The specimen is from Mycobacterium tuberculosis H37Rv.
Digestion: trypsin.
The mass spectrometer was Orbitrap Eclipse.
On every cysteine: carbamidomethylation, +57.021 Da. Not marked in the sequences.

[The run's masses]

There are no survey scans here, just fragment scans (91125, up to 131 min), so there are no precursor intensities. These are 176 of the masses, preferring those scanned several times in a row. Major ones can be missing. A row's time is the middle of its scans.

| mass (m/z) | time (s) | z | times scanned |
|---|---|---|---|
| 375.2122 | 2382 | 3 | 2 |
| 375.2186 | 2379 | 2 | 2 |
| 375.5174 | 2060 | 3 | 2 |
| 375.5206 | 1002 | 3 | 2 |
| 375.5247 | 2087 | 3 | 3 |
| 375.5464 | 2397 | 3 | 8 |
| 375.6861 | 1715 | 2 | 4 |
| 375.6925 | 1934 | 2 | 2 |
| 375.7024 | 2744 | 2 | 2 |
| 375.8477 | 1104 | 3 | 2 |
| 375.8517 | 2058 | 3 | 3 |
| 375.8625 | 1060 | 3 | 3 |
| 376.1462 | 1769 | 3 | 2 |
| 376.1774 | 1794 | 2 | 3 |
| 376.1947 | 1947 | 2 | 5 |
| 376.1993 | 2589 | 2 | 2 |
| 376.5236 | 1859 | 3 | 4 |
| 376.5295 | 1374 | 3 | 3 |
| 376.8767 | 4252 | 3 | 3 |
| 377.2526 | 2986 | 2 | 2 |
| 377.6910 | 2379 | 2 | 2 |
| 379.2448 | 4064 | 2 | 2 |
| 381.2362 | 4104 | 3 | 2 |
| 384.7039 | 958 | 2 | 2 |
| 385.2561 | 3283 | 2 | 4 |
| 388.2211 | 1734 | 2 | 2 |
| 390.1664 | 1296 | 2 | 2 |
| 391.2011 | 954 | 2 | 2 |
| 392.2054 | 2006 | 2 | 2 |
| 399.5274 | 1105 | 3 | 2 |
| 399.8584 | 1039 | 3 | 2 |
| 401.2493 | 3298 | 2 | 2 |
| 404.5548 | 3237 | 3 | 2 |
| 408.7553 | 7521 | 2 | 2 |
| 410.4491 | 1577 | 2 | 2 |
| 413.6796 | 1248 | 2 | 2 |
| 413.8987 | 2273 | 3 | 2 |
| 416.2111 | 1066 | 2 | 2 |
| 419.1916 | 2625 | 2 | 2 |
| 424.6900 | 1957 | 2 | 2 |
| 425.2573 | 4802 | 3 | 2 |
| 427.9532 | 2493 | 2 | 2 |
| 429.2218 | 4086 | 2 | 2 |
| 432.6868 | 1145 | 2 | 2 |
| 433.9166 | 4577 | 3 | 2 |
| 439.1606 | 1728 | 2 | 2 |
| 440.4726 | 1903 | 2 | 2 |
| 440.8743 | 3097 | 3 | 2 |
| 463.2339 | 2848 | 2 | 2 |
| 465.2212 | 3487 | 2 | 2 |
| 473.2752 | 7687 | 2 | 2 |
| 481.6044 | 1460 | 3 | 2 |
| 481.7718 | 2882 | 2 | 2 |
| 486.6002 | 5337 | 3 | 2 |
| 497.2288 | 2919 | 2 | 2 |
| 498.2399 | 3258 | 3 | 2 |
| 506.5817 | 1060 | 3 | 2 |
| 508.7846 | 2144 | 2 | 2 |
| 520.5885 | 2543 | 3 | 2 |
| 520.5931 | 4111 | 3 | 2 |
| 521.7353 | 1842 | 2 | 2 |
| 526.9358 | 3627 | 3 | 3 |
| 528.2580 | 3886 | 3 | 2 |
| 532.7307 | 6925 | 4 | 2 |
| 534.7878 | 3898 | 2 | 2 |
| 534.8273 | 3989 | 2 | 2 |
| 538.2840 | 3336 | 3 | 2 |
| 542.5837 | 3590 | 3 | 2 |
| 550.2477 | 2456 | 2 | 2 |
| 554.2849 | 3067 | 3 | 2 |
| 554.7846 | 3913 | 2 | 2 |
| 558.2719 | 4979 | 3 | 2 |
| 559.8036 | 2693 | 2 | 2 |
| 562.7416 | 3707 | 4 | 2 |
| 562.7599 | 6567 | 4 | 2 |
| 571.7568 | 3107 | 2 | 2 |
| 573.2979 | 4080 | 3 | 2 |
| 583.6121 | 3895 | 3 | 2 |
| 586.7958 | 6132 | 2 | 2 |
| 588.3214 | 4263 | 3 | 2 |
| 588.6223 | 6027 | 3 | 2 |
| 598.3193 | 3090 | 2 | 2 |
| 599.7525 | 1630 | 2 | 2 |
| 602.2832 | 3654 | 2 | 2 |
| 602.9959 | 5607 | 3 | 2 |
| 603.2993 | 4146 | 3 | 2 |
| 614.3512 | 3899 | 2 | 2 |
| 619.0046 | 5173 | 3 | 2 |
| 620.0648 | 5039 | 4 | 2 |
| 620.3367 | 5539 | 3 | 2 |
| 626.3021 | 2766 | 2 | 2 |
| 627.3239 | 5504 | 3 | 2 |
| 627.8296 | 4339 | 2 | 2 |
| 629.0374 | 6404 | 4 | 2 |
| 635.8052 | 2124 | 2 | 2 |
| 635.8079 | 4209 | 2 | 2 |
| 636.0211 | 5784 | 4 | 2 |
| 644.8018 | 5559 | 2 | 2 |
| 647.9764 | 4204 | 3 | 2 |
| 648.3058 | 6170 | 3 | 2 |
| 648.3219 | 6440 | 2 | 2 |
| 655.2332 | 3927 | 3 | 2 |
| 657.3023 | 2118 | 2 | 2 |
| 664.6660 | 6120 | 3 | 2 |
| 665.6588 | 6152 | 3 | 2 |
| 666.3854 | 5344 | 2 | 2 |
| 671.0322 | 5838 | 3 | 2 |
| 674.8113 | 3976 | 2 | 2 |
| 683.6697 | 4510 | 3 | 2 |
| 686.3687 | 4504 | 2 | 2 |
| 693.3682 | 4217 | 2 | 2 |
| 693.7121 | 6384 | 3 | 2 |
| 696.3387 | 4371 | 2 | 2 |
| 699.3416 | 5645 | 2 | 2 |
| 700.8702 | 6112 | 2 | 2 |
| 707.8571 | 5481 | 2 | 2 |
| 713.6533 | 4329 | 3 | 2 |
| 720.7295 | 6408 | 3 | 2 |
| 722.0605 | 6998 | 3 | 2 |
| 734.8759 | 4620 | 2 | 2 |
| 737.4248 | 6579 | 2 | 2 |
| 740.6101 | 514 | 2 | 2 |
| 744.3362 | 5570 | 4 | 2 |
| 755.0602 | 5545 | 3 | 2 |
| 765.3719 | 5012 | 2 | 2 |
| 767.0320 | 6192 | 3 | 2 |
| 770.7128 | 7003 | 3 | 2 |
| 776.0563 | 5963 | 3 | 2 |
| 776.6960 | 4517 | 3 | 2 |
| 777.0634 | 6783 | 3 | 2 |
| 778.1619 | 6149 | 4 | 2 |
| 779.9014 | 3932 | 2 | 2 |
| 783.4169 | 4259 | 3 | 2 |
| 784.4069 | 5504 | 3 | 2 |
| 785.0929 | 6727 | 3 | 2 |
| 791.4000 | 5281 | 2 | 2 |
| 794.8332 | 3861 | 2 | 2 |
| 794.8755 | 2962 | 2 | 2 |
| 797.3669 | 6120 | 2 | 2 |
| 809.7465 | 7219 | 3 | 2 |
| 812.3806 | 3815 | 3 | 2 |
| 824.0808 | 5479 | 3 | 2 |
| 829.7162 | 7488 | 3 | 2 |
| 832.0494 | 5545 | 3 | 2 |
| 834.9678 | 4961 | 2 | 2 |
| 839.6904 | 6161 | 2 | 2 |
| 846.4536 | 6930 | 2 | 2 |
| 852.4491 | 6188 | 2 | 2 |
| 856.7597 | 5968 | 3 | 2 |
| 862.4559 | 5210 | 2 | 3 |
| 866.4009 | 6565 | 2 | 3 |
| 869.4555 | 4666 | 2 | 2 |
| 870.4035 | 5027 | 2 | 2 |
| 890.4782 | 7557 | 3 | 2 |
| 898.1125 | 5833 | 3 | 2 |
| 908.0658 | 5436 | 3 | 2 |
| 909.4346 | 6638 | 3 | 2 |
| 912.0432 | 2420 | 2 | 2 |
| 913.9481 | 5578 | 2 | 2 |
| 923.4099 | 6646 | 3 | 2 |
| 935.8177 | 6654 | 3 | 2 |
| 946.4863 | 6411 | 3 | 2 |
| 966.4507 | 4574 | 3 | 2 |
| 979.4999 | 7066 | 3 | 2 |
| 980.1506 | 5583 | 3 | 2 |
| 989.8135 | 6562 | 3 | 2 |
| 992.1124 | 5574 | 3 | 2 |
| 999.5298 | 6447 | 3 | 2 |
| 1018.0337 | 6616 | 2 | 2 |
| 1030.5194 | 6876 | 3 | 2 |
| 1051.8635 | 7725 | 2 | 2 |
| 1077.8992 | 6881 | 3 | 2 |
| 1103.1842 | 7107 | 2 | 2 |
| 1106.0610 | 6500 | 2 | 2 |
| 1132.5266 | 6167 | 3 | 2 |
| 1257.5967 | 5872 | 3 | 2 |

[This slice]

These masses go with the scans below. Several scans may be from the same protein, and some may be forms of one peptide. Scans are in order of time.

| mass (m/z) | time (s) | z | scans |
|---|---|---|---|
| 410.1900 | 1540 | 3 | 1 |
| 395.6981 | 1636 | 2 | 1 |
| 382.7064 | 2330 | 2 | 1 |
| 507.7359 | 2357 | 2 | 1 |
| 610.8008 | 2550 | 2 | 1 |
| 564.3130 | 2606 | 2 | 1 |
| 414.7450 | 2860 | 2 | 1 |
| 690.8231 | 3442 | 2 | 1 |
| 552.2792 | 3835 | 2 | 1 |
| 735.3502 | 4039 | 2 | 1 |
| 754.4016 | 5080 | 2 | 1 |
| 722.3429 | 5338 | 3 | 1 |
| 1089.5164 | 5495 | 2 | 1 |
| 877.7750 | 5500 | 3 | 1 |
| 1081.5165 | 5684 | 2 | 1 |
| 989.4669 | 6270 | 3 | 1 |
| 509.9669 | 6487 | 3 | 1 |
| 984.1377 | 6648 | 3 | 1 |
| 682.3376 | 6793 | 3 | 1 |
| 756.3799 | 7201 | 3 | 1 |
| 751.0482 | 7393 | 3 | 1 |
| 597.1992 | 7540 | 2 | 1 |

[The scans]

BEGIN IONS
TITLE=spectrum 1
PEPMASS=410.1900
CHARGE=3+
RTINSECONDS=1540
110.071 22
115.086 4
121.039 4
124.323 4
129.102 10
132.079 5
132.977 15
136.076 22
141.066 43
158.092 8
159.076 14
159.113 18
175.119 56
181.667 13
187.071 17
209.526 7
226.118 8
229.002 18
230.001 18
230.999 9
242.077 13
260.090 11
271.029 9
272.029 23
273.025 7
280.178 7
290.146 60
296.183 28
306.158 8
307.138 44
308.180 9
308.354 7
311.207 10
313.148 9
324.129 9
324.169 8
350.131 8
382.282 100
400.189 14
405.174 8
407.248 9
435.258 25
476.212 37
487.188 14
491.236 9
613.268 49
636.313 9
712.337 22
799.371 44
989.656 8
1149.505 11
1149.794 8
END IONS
Assignments:
175.119,y1
290.146,y2
405.174,y3
476.212,y4
613.268,y5
307.138,y5 2+
712.337,y6
799.371,y7
400.189,y7 2+
187.071,b2
158.092,y1-NH3
159.076,a2
242.077,internal-DGS-H2O
260.090,internal-DGS
306.158,internal-SVH-H2O
324.129,internal-HAD
324.169,internal-SVH
110.071,immonium H
Peptide candidates:
#1 ADGSVSVHADDR (0.99)
From: Endonuclease NucS (nucS, P9WIY5)

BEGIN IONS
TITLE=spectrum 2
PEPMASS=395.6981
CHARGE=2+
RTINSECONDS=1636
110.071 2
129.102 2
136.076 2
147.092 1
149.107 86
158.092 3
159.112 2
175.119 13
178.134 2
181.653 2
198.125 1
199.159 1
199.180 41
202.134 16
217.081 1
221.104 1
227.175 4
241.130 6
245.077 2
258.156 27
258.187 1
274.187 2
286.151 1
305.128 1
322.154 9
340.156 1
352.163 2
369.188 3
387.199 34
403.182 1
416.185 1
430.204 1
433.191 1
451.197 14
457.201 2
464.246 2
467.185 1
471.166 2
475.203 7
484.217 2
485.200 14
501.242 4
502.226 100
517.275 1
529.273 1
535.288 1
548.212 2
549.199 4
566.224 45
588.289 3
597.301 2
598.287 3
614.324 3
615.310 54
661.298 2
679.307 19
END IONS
Assignments: no assignments
Peptide candidates: none found

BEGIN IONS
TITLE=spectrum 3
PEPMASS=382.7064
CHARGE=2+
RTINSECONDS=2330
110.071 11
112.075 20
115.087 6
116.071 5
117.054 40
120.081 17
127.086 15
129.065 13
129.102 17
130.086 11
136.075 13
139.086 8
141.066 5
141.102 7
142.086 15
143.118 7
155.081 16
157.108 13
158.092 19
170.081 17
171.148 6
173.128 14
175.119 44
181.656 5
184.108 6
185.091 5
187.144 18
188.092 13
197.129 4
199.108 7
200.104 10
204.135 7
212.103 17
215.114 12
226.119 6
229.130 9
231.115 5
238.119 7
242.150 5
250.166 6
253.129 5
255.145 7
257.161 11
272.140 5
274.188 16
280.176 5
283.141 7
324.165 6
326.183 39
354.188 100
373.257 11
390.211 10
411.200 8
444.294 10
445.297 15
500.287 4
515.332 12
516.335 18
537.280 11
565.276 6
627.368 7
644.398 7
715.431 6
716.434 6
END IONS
Assignments:
175.119,y1
390.211,y4
537.280,y5
129.065,b2
157.108,y1-H2O
158.092,y1-NH3
120.081,immonium F
Peptide candidates:
#1 AGVFGASR (0.65)
From: Possible conserved membrane protein (Rv3693, O69661), if the peptide is right
Probable second peptide in the scan: GAAGTAAQAAVVR (3+, m/z 381.55): b3 200.104, y2 274.188, y3 373.257, y4 444.294, y5 515.332

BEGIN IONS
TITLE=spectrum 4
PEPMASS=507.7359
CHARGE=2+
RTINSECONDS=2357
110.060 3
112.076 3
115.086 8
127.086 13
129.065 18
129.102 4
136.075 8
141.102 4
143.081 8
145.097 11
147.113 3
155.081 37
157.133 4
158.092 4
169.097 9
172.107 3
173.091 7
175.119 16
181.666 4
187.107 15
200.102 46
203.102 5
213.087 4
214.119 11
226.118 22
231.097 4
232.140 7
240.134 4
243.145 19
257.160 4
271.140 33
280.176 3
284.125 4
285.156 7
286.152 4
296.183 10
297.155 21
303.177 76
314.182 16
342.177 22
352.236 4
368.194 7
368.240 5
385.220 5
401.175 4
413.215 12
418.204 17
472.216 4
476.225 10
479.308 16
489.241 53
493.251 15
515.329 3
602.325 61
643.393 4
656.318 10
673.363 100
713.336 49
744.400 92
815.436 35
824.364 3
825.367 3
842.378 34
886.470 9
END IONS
Assignments: no assignments
Peptide candidates: unidentified
Several fragments fit a peptide of similar m/z: GAAAAAIADGAR (2+, m/z 507.77): b2 129.065, y1 175.119, b3 200.102, b4 271.140, y3 303.177, b5 342.177, b6 413.215, y4 418.204, y5 489.241, y6 602.325, y7 673.363, y8 744.400, y9 815.436, y10 886.470

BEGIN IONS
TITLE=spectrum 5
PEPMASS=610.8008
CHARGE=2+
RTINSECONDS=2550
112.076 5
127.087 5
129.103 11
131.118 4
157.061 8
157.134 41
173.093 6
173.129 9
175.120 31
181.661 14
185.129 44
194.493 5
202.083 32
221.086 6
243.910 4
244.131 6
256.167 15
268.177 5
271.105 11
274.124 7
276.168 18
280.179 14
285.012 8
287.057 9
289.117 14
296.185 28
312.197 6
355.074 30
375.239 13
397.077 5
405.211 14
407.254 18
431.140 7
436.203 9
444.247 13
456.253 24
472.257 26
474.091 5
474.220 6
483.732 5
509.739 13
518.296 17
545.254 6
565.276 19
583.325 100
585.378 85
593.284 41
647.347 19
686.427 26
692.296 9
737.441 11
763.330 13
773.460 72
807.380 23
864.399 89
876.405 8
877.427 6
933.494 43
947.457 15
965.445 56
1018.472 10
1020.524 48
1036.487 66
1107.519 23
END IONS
Assignments:
175.120,y1
276.168,y2
405.211,y3
518.296,y4
647.347,y5
807.380,y6
864.399,y7
965.445,y8
1036.487,y9
1107.519,y10
185.129,b2
256.167,b3
474.220,y8-H2O 2+
1018.472,y9-H2O
509.739,y9-H2O 2+
545.254,y10-H2O 2+
157.134,a2
244.131,internal-AAT
Peptide candidates:
#1 LAATGCEIETR (0.99)
From: D-amino-acid oxidase (dao, P9WP27)

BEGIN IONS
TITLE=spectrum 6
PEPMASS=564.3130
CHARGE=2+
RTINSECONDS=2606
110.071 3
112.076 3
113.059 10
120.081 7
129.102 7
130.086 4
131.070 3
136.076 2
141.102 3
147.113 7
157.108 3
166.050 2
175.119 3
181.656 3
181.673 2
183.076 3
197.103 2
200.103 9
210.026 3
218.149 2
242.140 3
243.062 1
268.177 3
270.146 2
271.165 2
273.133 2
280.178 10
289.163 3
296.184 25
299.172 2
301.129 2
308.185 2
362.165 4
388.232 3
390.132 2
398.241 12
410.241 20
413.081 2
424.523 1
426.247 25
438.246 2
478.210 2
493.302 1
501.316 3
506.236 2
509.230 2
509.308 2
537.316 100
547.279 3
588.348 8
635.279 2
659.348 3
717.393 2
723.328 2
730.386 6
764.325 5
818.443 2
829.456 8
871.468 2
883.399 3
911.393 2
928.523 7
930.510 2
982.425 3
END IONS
Assignments:
175.119,y1
659.348,y5
730.386,y6
829.456,y7
928.523,y8
200.103,b2
299.172,b3
398.241,b4
157.108,y1-H2O
183.076,b2-NH3
Peptide candidates:
#1 AQVVANQLER (0.90)
From: Conserved alanine and valine and glycine rich protein (Rv2689c, O07191)

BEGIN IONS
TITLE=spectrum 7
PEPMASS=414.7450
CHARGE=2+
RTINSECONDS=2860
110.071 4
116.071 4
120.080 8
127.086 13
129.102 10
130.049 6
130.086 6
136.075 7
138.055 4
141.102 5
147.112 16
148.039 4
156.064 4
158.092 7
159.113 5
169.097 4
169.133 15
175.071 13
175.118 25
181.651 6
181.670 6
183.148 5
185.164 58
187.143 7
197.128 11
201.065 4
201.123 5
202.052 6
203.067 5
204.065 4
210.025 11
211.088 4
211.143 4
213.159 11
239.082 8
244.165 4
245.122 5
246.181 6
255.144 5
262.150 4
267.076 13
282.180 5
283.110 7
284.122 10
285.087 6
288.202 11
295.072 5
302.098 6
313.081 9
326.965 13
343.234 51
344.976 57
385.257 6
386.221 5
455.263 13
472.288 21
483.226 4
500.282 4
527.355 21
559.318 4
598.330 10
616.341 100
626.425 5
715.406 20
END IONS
Assignments:
147.112,y1
246.181,y2
343.234,y3
527.355,y5
626.425,y6
203.067,b2
129.102,y1-H2O
130.086,y1-NH3
284.122,b3-H2O
175.071,a2
Peptide candidates:
#1 DSVLAPVK (0.99)
From: Endonuclease NucS (nucS, P9WIY5)
Probable second peptide in the scan: LVGSPLSR (2+, m/z 414.75): y1 175.118, b2 213.159, y2 262.150, y4 472.288, y5 559.318, y6 616.341, y7 715.406

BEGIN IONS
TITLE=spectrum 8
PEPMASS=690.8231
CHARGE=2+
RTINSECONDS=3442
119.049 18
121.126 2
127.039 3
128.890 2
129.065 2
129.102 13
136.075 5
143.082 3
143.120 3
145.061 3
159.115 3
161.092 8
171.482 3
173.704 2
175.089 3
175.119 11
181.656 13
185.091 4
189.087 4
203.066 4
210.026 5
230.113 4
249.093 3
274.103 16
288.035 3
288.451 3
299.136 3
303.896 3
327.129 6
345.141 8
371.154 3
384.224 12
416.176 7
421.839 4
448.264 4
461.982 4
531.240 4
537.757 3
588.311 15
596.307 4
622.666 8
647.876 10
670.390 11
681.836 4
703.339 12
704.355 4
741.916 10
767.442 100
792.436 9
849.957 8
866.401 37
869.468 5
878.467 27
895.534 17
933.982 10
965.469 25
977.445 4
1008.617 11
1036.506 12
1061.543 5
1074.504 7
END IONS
Assignments:
175.119,y1
588.311,y6
703.339,y7
866.401,y8
965.469,y9
1036.506,y10
203.066,b2
274.103,b3
345.141,b4
416.176,b5
327.129,b4-H2O
136.075,immonium Y
Peptide candidates:
#1 SDAAAVYDAAAAER (0.99)
From: Possible conserved membrane protein (Rv3693, O69661)
Probable second peptide in the scan: TSQGDTTSGTQLKPPVEAVR (3+, m/z 691.36): b2 189.087, y6 670.390, y7 767.442, y8 895.534, y9 1008.617

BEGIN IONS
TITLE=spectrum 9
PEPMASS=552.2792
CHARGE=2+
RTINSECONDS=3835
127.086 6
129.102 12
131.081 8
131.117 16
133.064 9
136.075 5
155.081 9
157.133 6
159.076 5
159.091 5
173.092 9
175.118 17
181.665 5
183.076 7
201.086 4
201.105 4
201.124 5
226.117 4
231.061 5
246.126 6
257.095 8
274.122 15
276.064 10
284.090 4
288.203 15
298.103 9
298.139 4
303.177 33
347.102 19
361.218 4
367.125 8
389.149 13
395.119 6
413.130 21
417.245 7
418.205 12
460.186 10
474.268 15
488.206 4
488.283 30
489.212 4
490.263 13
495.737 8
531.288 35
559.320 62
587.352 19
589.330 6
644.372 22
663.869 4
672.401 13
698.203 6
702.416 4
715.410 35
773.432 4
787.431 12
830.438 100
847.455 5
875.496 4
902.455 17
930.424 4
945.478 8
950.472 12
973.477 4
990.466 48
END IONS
Assignments:
175.118,y1
303.177,y3
418.205,y4
531.288,y5
644.372,y6
715.410,y7
830.438,y8
990.466,y9
495.737,y9 2+
274.122,b2
389.149,b3
460.186,b4
246.126,a2
276.064,internal-CD
347.102,internal-CDA
Peptide candidates:
#1 ICDALLDGAR (0.99)
From: 6,7-dimethyl-8-ribityllumazine synthase (ribH, P9WHE9)
Probable second peptide in the scan: EADDLAAELR (2+, m/z 551.77): b2 201.086, y2 288.203, y3 417.245, y4 488.283, y5 559.320, y6 672.401, y7 787.431, y8 902.455

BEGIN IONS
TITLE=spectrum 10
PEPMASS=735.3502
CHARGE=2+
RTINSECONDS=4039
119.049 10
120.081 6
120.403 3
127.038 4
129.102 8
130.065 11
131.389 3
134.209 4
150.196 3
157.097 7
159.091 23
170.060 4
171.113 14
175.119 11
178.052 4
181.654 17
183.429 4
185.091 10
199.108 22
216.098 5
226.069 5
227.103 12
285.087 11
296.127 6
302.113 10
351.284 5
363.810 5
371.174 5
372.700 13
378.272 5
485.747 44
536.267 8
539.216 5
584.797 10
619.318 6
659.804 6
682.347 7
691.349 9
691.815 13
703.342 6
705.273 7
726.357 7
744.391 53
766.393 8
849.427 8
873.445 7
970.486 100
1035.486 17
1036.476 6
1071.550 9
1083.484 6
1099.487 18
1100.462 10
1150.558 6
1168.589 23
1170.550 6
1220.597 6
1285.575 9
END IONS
Assignments:
175.119,y1
744.391,y6
372.700,y6 2+
970.486,y8
485.747,y8 2+
536.267,y9 2+
1168.589,y10
584.797,y10 2+
302.113,b2
371.174,a3
171.113,internal-PT-CO
199.108,internal-PT
227.103,internal-PE
159.091,immonium W
Peptide candidates:
#1 WDPTPEPEITER (0.99)
From: D-amino-acid oxidase (dao, P9WP27)

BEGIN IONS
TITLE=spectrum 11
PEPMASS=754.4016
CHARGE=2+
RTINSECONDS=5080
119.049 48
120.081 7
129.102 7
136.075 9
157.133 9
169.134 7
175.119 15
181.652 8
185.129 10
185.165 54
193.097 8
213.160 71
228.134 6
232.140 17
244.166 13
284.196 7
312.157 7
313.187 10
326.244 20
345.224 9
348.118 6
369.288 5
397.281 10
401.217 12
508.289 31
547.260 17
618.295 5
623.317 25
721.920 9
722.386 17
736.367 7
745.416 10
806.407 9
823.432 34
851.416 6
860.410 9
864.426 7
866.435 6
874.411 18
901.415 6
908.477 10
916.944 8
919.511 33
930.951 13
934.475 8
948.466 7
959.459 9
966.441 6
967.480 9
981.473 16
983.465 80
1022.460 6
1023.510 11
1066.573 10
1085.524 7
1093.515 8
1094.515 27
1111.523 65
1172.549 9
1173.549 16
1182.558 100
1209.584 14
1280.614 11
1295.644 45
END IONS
Assignments:
175.119,y1
232.140,y2
345.224,y3
508.289,y4
623.317,y5
722.386,y6
823.432,y7
983.465,y8
1111.523,y9
1182.558,y10
1295.644,y11
213.160,b2
326.244,b3
397.281,b4
806.407,y7-NH3
966.441,y8-NH3
1093.515,y9-H2O
547.260,y9-H2O 2+
185.165,a2
369.288,a4
157.133,internal-IA-CO
185.129,internal-IA
284.196,internal-VIA
313.187,internal-IAQ
136.075,immonium Y
Peptide candidates:
#1 LVIAQCTVDYIGR (0.99)
From: Endonuclease NucS (nucS, P9WIY5)

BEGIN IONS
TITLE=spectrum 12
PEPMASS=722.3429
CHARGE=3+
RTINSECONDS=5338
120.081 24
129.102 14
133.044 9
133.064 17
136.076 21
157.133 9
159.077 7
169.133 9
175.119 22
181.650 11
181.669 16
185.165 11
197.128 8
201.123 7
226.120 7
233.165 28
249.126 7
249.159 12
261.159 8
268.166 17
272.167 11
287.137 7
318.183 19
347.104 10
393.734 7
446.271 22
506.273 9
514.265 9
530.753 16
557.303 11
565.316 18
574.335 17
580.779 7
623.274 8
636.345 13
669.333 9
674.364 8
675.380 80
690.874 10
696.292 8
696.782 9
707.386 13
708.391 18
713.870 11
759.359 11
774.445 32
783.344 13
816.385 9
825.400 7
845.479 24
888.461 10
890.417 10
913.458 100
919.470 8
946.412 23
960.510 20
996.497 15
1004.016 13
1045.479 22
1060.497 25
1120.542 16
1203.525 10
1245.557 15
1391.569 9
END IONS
Assignments:
175.119,y1
446.271,y4
574.335,y5
675.380,y6
774.445,y7
845.479,y8
960.510,y9
1120.542,y10
287.137,b3
783.344,b7
946.412,b8
1045.479,b9
1391.569,b12
696.292,b12 2+
557.303,y5-NH3
347.104,internal-CDA
120.081,immonium F
133.044,immonium C(cam)
136.076,immonium Y
Peptide candidates:
#1 GQTPHFDYVCDAVTQGLTR (0.99)
From: 6,7-dimethyl-8-ribityllumazine synthase (ribH, P9WHE9)

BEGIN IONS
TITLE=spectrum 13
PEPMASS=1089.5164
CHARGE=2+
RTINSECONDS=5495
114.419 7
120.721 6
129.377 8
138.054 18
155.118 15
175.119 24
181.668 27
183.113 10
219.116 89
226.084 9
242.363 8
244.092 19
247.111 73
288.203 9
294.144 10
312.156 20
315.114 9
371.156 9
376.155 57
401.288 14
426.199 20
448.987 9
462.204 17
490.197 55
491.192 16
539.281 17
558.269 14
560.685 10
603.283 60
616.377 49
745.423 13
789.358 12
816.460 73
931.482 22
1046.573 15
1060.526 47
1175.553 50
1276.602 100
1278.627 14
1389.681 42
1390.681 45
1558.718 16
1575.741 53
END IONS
Assignments:
175.119,y1
288.203,y2
401.288,y3
616.377,y6
745.423,y7
816.460,y8
931.482,y9
1060.526,y10
1175.553,y11
1276.602,y12
1389.681,y13
1575.741,y15
247.111,b2
376.155,b3
490.197,b4
603.283,b5
1558.718,y15-NH3
183.113,b2-CH4SO
312.156,b3-CH4SO
426.199,b4-CH4SO
539.281,b5-CH4SO
219.116,a2
462.204,a4
226.084,internal-EN-H2O
244.092,internal-EN
1390.681,y13 isotope
Peptide candidates:
#1 M(+15.99)VENIGELTDEDAEGSALLR (0.99)
From: ESX-1 secretion-associated protein EspH (espH, O69732)

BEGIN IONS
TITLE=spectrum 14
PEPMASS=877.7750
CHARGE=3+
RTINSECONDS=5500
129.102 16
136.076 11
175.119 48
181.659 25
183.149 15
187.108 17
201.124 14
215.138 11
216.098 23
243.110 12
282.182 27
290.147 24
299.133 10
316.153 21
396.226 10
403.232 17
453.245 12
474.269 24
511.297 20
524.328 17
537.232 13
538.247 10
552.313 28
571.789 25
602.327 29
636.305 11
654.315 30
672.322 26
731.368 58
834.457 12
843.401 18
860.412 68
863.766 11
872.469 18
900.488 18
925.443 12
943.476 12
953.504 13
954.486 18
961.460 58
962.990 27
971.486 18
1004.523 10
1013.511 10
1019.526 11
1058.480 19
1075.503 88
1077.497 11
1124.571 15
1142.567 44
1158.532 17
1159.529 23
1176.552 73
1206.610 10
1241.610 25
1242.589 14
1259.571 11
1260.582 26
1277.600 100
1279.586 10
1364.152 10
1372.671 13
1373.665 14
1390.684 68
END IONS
Assignments:
175.119,y1
290.147,y2
403.232,y3
474.269,y4
602.327,y5
731.368,y6
860.412,y7
961.460,y8
1075.503,y9
1176.552,y10
1277.600,y11
1390.684,y12
187.108,b2
1142.567,b12
1058.480,y9-NH3
1158.532,y10-H2O
1159.529,y10-NH3
1260.582,y11-NH3
1372.671,y12-H2O
1373.665,y12-NH3
962.990,y18-NH3 2+
1013.511,y19-NH3 2+
282.182,b3-H2O
672.322,b7-H2O
953.504,b10-H2O
1124.571,b12-H2O
201.124,internal-SL
215.138,internal-LT
216.098,internal-TN
243.110,internal-ANG
316.153,internal-SLD
396.226,internal-PIAN
453.245,internal-PIANG
552.313,internal-PIANGV
Peptide candidates:
#1 VSLDSSTPIANGVLTTNTEEQALDR (0.99)
From: 6,7-dimethyl-8-ribityllumazine synthase (ribH, P9WHE9)

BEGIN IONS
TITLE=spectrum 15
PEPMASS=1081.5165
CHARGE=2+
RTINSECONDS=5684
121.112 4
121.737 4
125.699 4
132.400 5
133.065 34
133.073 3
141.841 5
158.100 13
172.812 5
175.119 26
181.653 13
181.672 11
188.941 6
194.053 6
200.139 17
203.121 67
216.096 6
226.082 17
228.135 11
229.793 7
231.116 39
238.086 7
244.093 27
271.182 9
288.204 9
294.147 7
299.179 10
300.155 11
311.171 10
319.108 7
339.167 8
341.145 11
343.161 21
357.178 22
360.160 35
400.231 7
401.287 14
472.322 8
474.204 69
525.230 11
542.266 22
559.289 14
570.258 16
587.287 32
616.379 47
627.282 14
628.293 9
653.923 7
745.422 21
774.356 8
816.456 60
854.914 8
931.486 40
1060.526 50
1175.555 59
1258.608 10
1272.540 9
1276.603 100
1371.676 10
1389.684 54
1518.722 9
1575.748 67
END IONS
Relative to scan 13, this peptide measures about 16.00 Da lighter. Recurring here: that scan's y7, y8, y9, y10, y11, y12, y13 and y15. Moved by the same mass: scan 13's b2 to 231.116, b3 to 360.160, b4 to 474.204, b5 to 587.287.
Assignments:
175.119,y1
288.204,y2
401.287,y3
472.322,y4
616.379,y6
745.422,y7
816.456,y8
931.486,y9
1060.526,y10
1175.555,y11
1276.603,y12
1389.684,y13
1518.722,y14
1575.748,y15
231.116,b2
360.160,b3
474.204,b4
587.287,b5
1371.676,y13-H2O
570.258,b5-NH3
627.282,b6-NH3
203.121,a2
559.289,a5
200.139,internal-NI-CO
216.096,internal-GSA
226.082,internal-EN-H2O
228.135,internal-NI
244.093,internal-EN
300.155,internal-IGE
339.167,internal-ENI-H2O
343.161,internal-VEN
357.178,internal-ENI
Peptide candidates:
#1 MVENIGELTDEDAEGSALLR (0.99)
From: ESX-1 secretion-associated protein EspH (espH, O69732)

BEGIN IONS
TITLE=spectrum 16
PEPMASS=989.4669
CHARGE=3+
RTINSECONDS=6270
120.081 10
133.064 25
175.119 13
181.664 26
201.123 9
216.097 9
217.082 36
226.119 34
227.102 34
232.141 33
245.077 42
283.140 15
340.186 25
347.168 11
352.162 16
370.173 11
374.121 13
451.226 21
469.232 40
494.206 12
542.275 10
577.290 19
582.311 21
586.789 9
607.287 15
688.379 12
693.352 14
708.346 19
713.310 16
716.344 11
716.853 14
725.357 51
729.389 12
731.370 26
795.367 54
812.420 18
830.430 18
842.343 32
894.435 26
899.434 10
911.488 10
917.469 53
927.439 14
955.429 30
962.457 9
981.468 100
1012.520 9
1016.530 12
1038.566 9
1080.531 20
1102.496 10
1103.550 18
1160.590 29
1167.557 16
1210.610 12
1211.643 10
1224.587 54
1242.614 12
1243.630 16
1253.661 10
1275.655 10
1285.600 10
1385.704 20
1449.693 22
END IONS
Assignments:
175.119,y1
232.141,y2
347.168,y3
494.206,y4
607.287,y5
708.346,y6
795.367,y7
894.435,y8
981.468,y9
1080.531,y10
1167.557,y11
1224.587,y12
1449.693,y14
725.357,y14 2+
245.077,b2
374.121,b3
713.310,b6
842.343,b7
955.429,b8
1102.496,b9
731.370,y7-CH4SO
917.469,y9-CH4SO
1160.590,y12-CH4SO
1385.704,y14-CH4SO
693.352,y14-CH4SO 2+
716.344,y14-H2O 2+
716.853,y14-NH3 2+
217.082,a2
201.123,internal-TV
216.097,internal-TN
226.119,internal-PQ
227.102,internal-EP
283.140,internal-PQG
340.186,internal-PEL
370.173,internal-PQGS
469.232,internal-EPEL
582.311,internal-PELEL
120.081,immonium F
Peptide candidates:
#1 DEEPELELFTVTNPQGSVSVSTLM(+15.99)DGR (0.99)
From: ESX-1 secretion-associated protein EspH (espH, O69732)

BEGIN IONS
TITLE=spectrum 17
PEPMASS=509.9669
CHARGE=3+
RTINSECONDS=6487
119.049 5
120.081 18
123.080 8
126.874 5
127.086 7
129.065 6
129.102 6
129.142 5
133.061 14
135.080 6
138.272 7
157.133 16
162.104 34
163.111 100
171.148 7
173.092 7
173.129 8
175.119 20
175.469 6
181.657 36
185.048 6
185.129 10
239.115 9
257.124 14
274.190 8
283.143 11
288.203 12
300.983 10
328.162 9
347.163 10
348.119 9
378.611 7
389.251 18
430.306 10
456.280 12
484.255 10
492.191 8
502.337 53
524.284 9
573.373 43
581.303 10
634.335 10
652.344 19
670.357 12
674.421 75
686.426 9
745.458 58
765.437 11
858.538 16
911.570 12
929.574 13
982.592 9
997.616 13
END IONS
Assignments:
175.119,y1
288.203,y2
389.251,y3
502.337,y4
573.373,y5
674.421,y6
745.458,y7
858.538,y8
929.574,y9
129.065,b2
257.124,b3
328.162,b4
670.357,b8
911.570,y9-H2O
456.280,y9-H2O 2+
982.592,y10-H2O
239.115,b3-H2O
581.303,b7-H2O
652.344,b8-H2O
765.437,b9-H2O
157.133,internal-AL-CO
173.092,internal-AT
185.129,internal-AL
Peptide candidates:
#1 GAQATVAALATALTLR (0.99)
From: 6,7-dimethyl-8-ribityllumazine synthase (ribH, P9WHE9)

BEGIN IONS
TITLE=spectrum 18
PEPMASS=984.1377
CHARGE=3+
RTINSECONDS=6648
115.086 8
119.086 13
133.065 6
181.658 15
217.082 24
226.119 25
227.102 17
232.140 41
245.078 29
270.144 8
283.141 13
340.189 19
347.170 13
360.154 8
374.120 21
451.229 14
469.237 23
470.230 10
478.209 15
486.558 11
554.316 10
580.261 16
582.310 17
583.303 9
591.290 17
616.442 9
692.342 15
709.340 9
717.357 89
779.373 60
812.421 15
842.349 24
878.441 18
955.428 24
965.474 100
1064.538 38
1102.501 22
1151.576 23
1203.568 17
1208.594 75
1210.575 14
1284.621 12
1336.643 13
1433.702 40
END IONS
Compared with scan 16, the neutral mass is about 15.99 Da lighter. The peaks in common include scan 16's b2, b3, b7, b8, b9, y2 and y3. Shifted by that mass: that scan's y4 to 478.209, y5 to 591.290, y6 to 692.342, y7 to 779.373, y8 to 878.441.
Assignments:
232.140,y2
347.170,y3
478.209,y4
591.290,y5
692.342,y6
779.373,y7
878.441,y8
965.474,y9
1064.538,y10
1151.576,y11
1208.594,y12
1336.643,y13
1433.702,y14
717.357,y14 2+
245.078,b2
374.120,b3
842.349,b7
955.428,b8
1102.501,b9
217.082,a2
226.119,internal-PQ
227.102,internal-EP
283.141,internal-PQG
340.189,internal-PEL
Peptide candidates:
#1 DEEPELELFTVTNPQGSVSVSTLMDGR (0.99)
From: ESX-1 secretion-associated protein EspH (espH, O69732)

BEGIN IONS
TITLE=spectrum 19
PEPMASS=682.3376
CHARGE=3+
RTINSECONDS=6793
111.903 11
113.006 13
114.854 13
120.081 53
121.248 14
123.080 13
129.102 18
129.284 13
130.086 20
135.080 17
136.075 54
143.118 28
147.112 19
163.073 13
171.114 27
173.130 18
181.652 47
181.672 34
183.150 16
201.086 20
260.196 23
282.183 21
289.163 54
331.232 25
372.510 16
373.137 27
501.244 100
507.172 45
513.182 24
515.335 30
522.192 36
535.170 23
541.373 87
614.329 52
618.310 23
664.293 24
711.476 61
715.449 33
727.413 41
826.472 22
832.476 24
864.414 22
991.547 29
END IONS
Assignments: no assignments
Peptide candidates: unidentified

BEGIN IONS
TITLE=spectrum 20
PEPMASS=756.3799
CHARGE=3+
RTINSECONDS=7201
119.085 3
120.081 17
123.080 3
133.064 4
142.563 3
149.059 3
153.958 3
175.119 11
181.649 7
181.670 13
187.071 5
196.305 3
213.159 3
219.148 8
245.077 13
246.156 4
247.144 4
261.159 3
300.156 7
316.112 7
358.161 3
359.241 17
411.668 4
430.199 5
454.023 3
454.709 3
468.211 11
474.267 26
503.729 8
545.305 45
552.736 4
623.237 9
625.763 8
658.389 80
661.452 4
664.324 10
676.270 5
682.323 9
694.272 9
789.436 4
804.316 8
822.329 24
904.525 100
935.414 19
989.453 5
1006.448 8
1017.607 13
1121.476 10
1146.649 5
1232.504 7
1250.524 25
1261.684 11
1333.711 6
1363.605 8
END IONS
Assignments:
175.119,y1
246.156,y2
359.241,y3
474.267,y4
545.305,y5
658.389,y6
904.525,y8
1017.607,y9
1146.649,y10
1261.684,y11
623.237,b6
694.272,b7
822.329,b8
935.414,b9
1006.448,b10
1121.476,b11
1250.524,b12
1363.605,b13
804.316,b8-H2O
1232.504,b12-H2O
187.071,internal-AD
213.159,internal-VI
219.148,internal-FV-CO
245.077,internal-DE
247.144,internal-FV
261.159,internal-IF
300.156,internal-LAD
316.112,internal-ADE
358.161,internal-DEI
120.081,immonium F
Peptide candidates:
#1 ATSM(+15.99)SEAQLADEIFVIADLAR (0.99)
From: ESX-1 secretion-associated protein EspH (espH, O69732)

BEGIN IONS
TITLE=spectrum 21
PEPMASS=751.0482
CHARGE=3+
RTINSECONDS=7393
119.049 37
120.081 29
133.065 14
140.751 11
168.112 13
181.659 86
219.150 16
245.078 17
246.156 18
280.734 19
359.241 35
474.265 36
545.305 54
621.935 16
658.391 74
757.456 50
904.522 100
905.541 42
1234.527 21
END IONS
Compared with scan 20, this peptide measures about 16.00 Da lighter. Shared peaks include that scan's y2, y3, y4, y5, y6 and y8. Moved by the same mass: that scan's b12 to 1234.527.
Assignments:
246.156,y2
359.241,y3
474.265,y4
545.305,y5
658.391,y6
757.456,y7
904.522,y8
1234.527,b12
245.078,internal-DE
120.081,immonium F
Peptide candidates:
#1 ATSMSEAQLADEIFVIADLAR (0.90)
From: ESX-1 secretion-associated protein EspH (espH, O69732)

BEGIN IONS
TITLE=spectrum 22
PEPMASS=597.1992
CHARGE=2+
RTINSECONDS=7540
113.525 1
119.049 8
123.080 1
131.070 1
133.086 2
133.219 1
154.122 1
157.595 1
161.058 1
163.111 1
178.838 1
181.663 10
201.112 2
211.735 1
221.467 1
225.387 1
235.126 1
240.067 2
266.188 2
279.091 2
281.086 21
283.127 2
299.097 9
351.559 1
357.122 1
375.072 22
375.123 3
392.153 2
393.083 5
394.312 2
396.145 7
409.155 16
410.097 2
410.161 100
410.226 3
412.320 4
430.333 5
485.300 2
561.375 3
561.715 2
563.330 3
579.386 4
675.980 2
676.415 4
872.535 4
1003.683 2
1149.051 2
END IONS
Assignments: no assignments
Peptide candidates: none found

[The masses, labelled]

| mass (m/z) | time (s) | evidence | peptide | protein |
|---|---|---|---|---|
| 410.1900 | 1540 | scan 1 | ADGSVSVHADDR | nucS |
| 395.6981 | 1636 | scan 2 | unassigned | - |
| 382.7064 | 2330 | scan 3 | AGVFGASR (uncertain) | Possible conserved membrane protein (O69661), if the peptide is right |
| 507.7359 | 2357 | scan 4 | unassigned | - |
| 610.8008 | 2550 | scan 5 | LAATGCEIETR | dao |
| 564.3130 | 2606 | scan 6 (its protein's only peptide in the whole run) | AQVVANQLER | Conserved alanine and valine and glycine rich protein (O07191) (rests on one peptide) |
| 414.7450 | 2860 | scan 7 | DSVLAPVK | nucS |
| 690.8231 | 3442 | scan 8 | SDAAAVYDAAAAER | Possible conserved membrane protein (O69661) |
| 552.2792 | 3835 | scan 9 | ICDALLDGAR | ribH |
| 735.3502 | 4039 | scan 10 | WDPTPEPEITER | dao |
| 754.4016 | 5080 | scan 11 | LVIAQCTVDYIGR | nucS |
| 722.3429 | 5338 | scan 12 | GQTPHFDYVCDAVTQGLTR | ribH |
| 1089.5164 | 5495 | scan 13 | M(+15.99)VENIGELTDEDAEGSALLR | espH |
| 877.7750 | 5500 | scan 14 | VSLDSSTPIANGVLTTNTEEQALDR | ribH |
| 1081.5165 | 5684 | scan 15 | MVENIGELTDEDAEGSALLR | espH |
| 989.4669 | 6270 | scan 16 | DEEPELELFTVTNPQGSVSVSTLM(+15.99)DGR | espH |
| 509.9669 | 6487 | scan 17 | GAQATVAALATALTLR | ribH |
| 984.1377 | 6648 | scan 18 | DEEPELELFTVTNPQGSVSVSTLMDGR | espH |
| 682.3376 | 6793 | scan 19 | unassigned | - |
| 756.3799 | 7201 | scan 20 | ATSM(+15.99)SEAQLADEIFVIADLAR | espH |
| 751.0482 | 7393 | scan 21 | ATSMSEAQLADEIFVIADLAR | espH |
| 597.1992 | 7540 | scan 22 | unassigned | - |

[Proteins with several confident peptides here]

- Scans 1, 7 and 11: 3 peptides of Endonuclease NucS (nucS, P9WIY5). These scans cover residues 6-18, 34-45 and 177-184 of its 226 residues.
- Scans 5 and 10: 2 peptides of D-amino-acid oxidase (dao, P9WP27). These scans cover residues 147-157 and 238-249 of its 320 residues.
- Scans 9, 12, 14 and 17: 4 peptides of 6,7-dimethyl-8-ribityllumazine synthase (ribH, P9WHE9). These scans cover residues 31-40, 85-128 and 139-154 of its 160 residues.
- Scans 13, 15, 16, 18, 20 and 21: 3 peptides of ESX-1 secretion-associated protein EspH (espH, O69732). These scans cover residues 58-84, 94-114 and 125-144 of its 183 residues.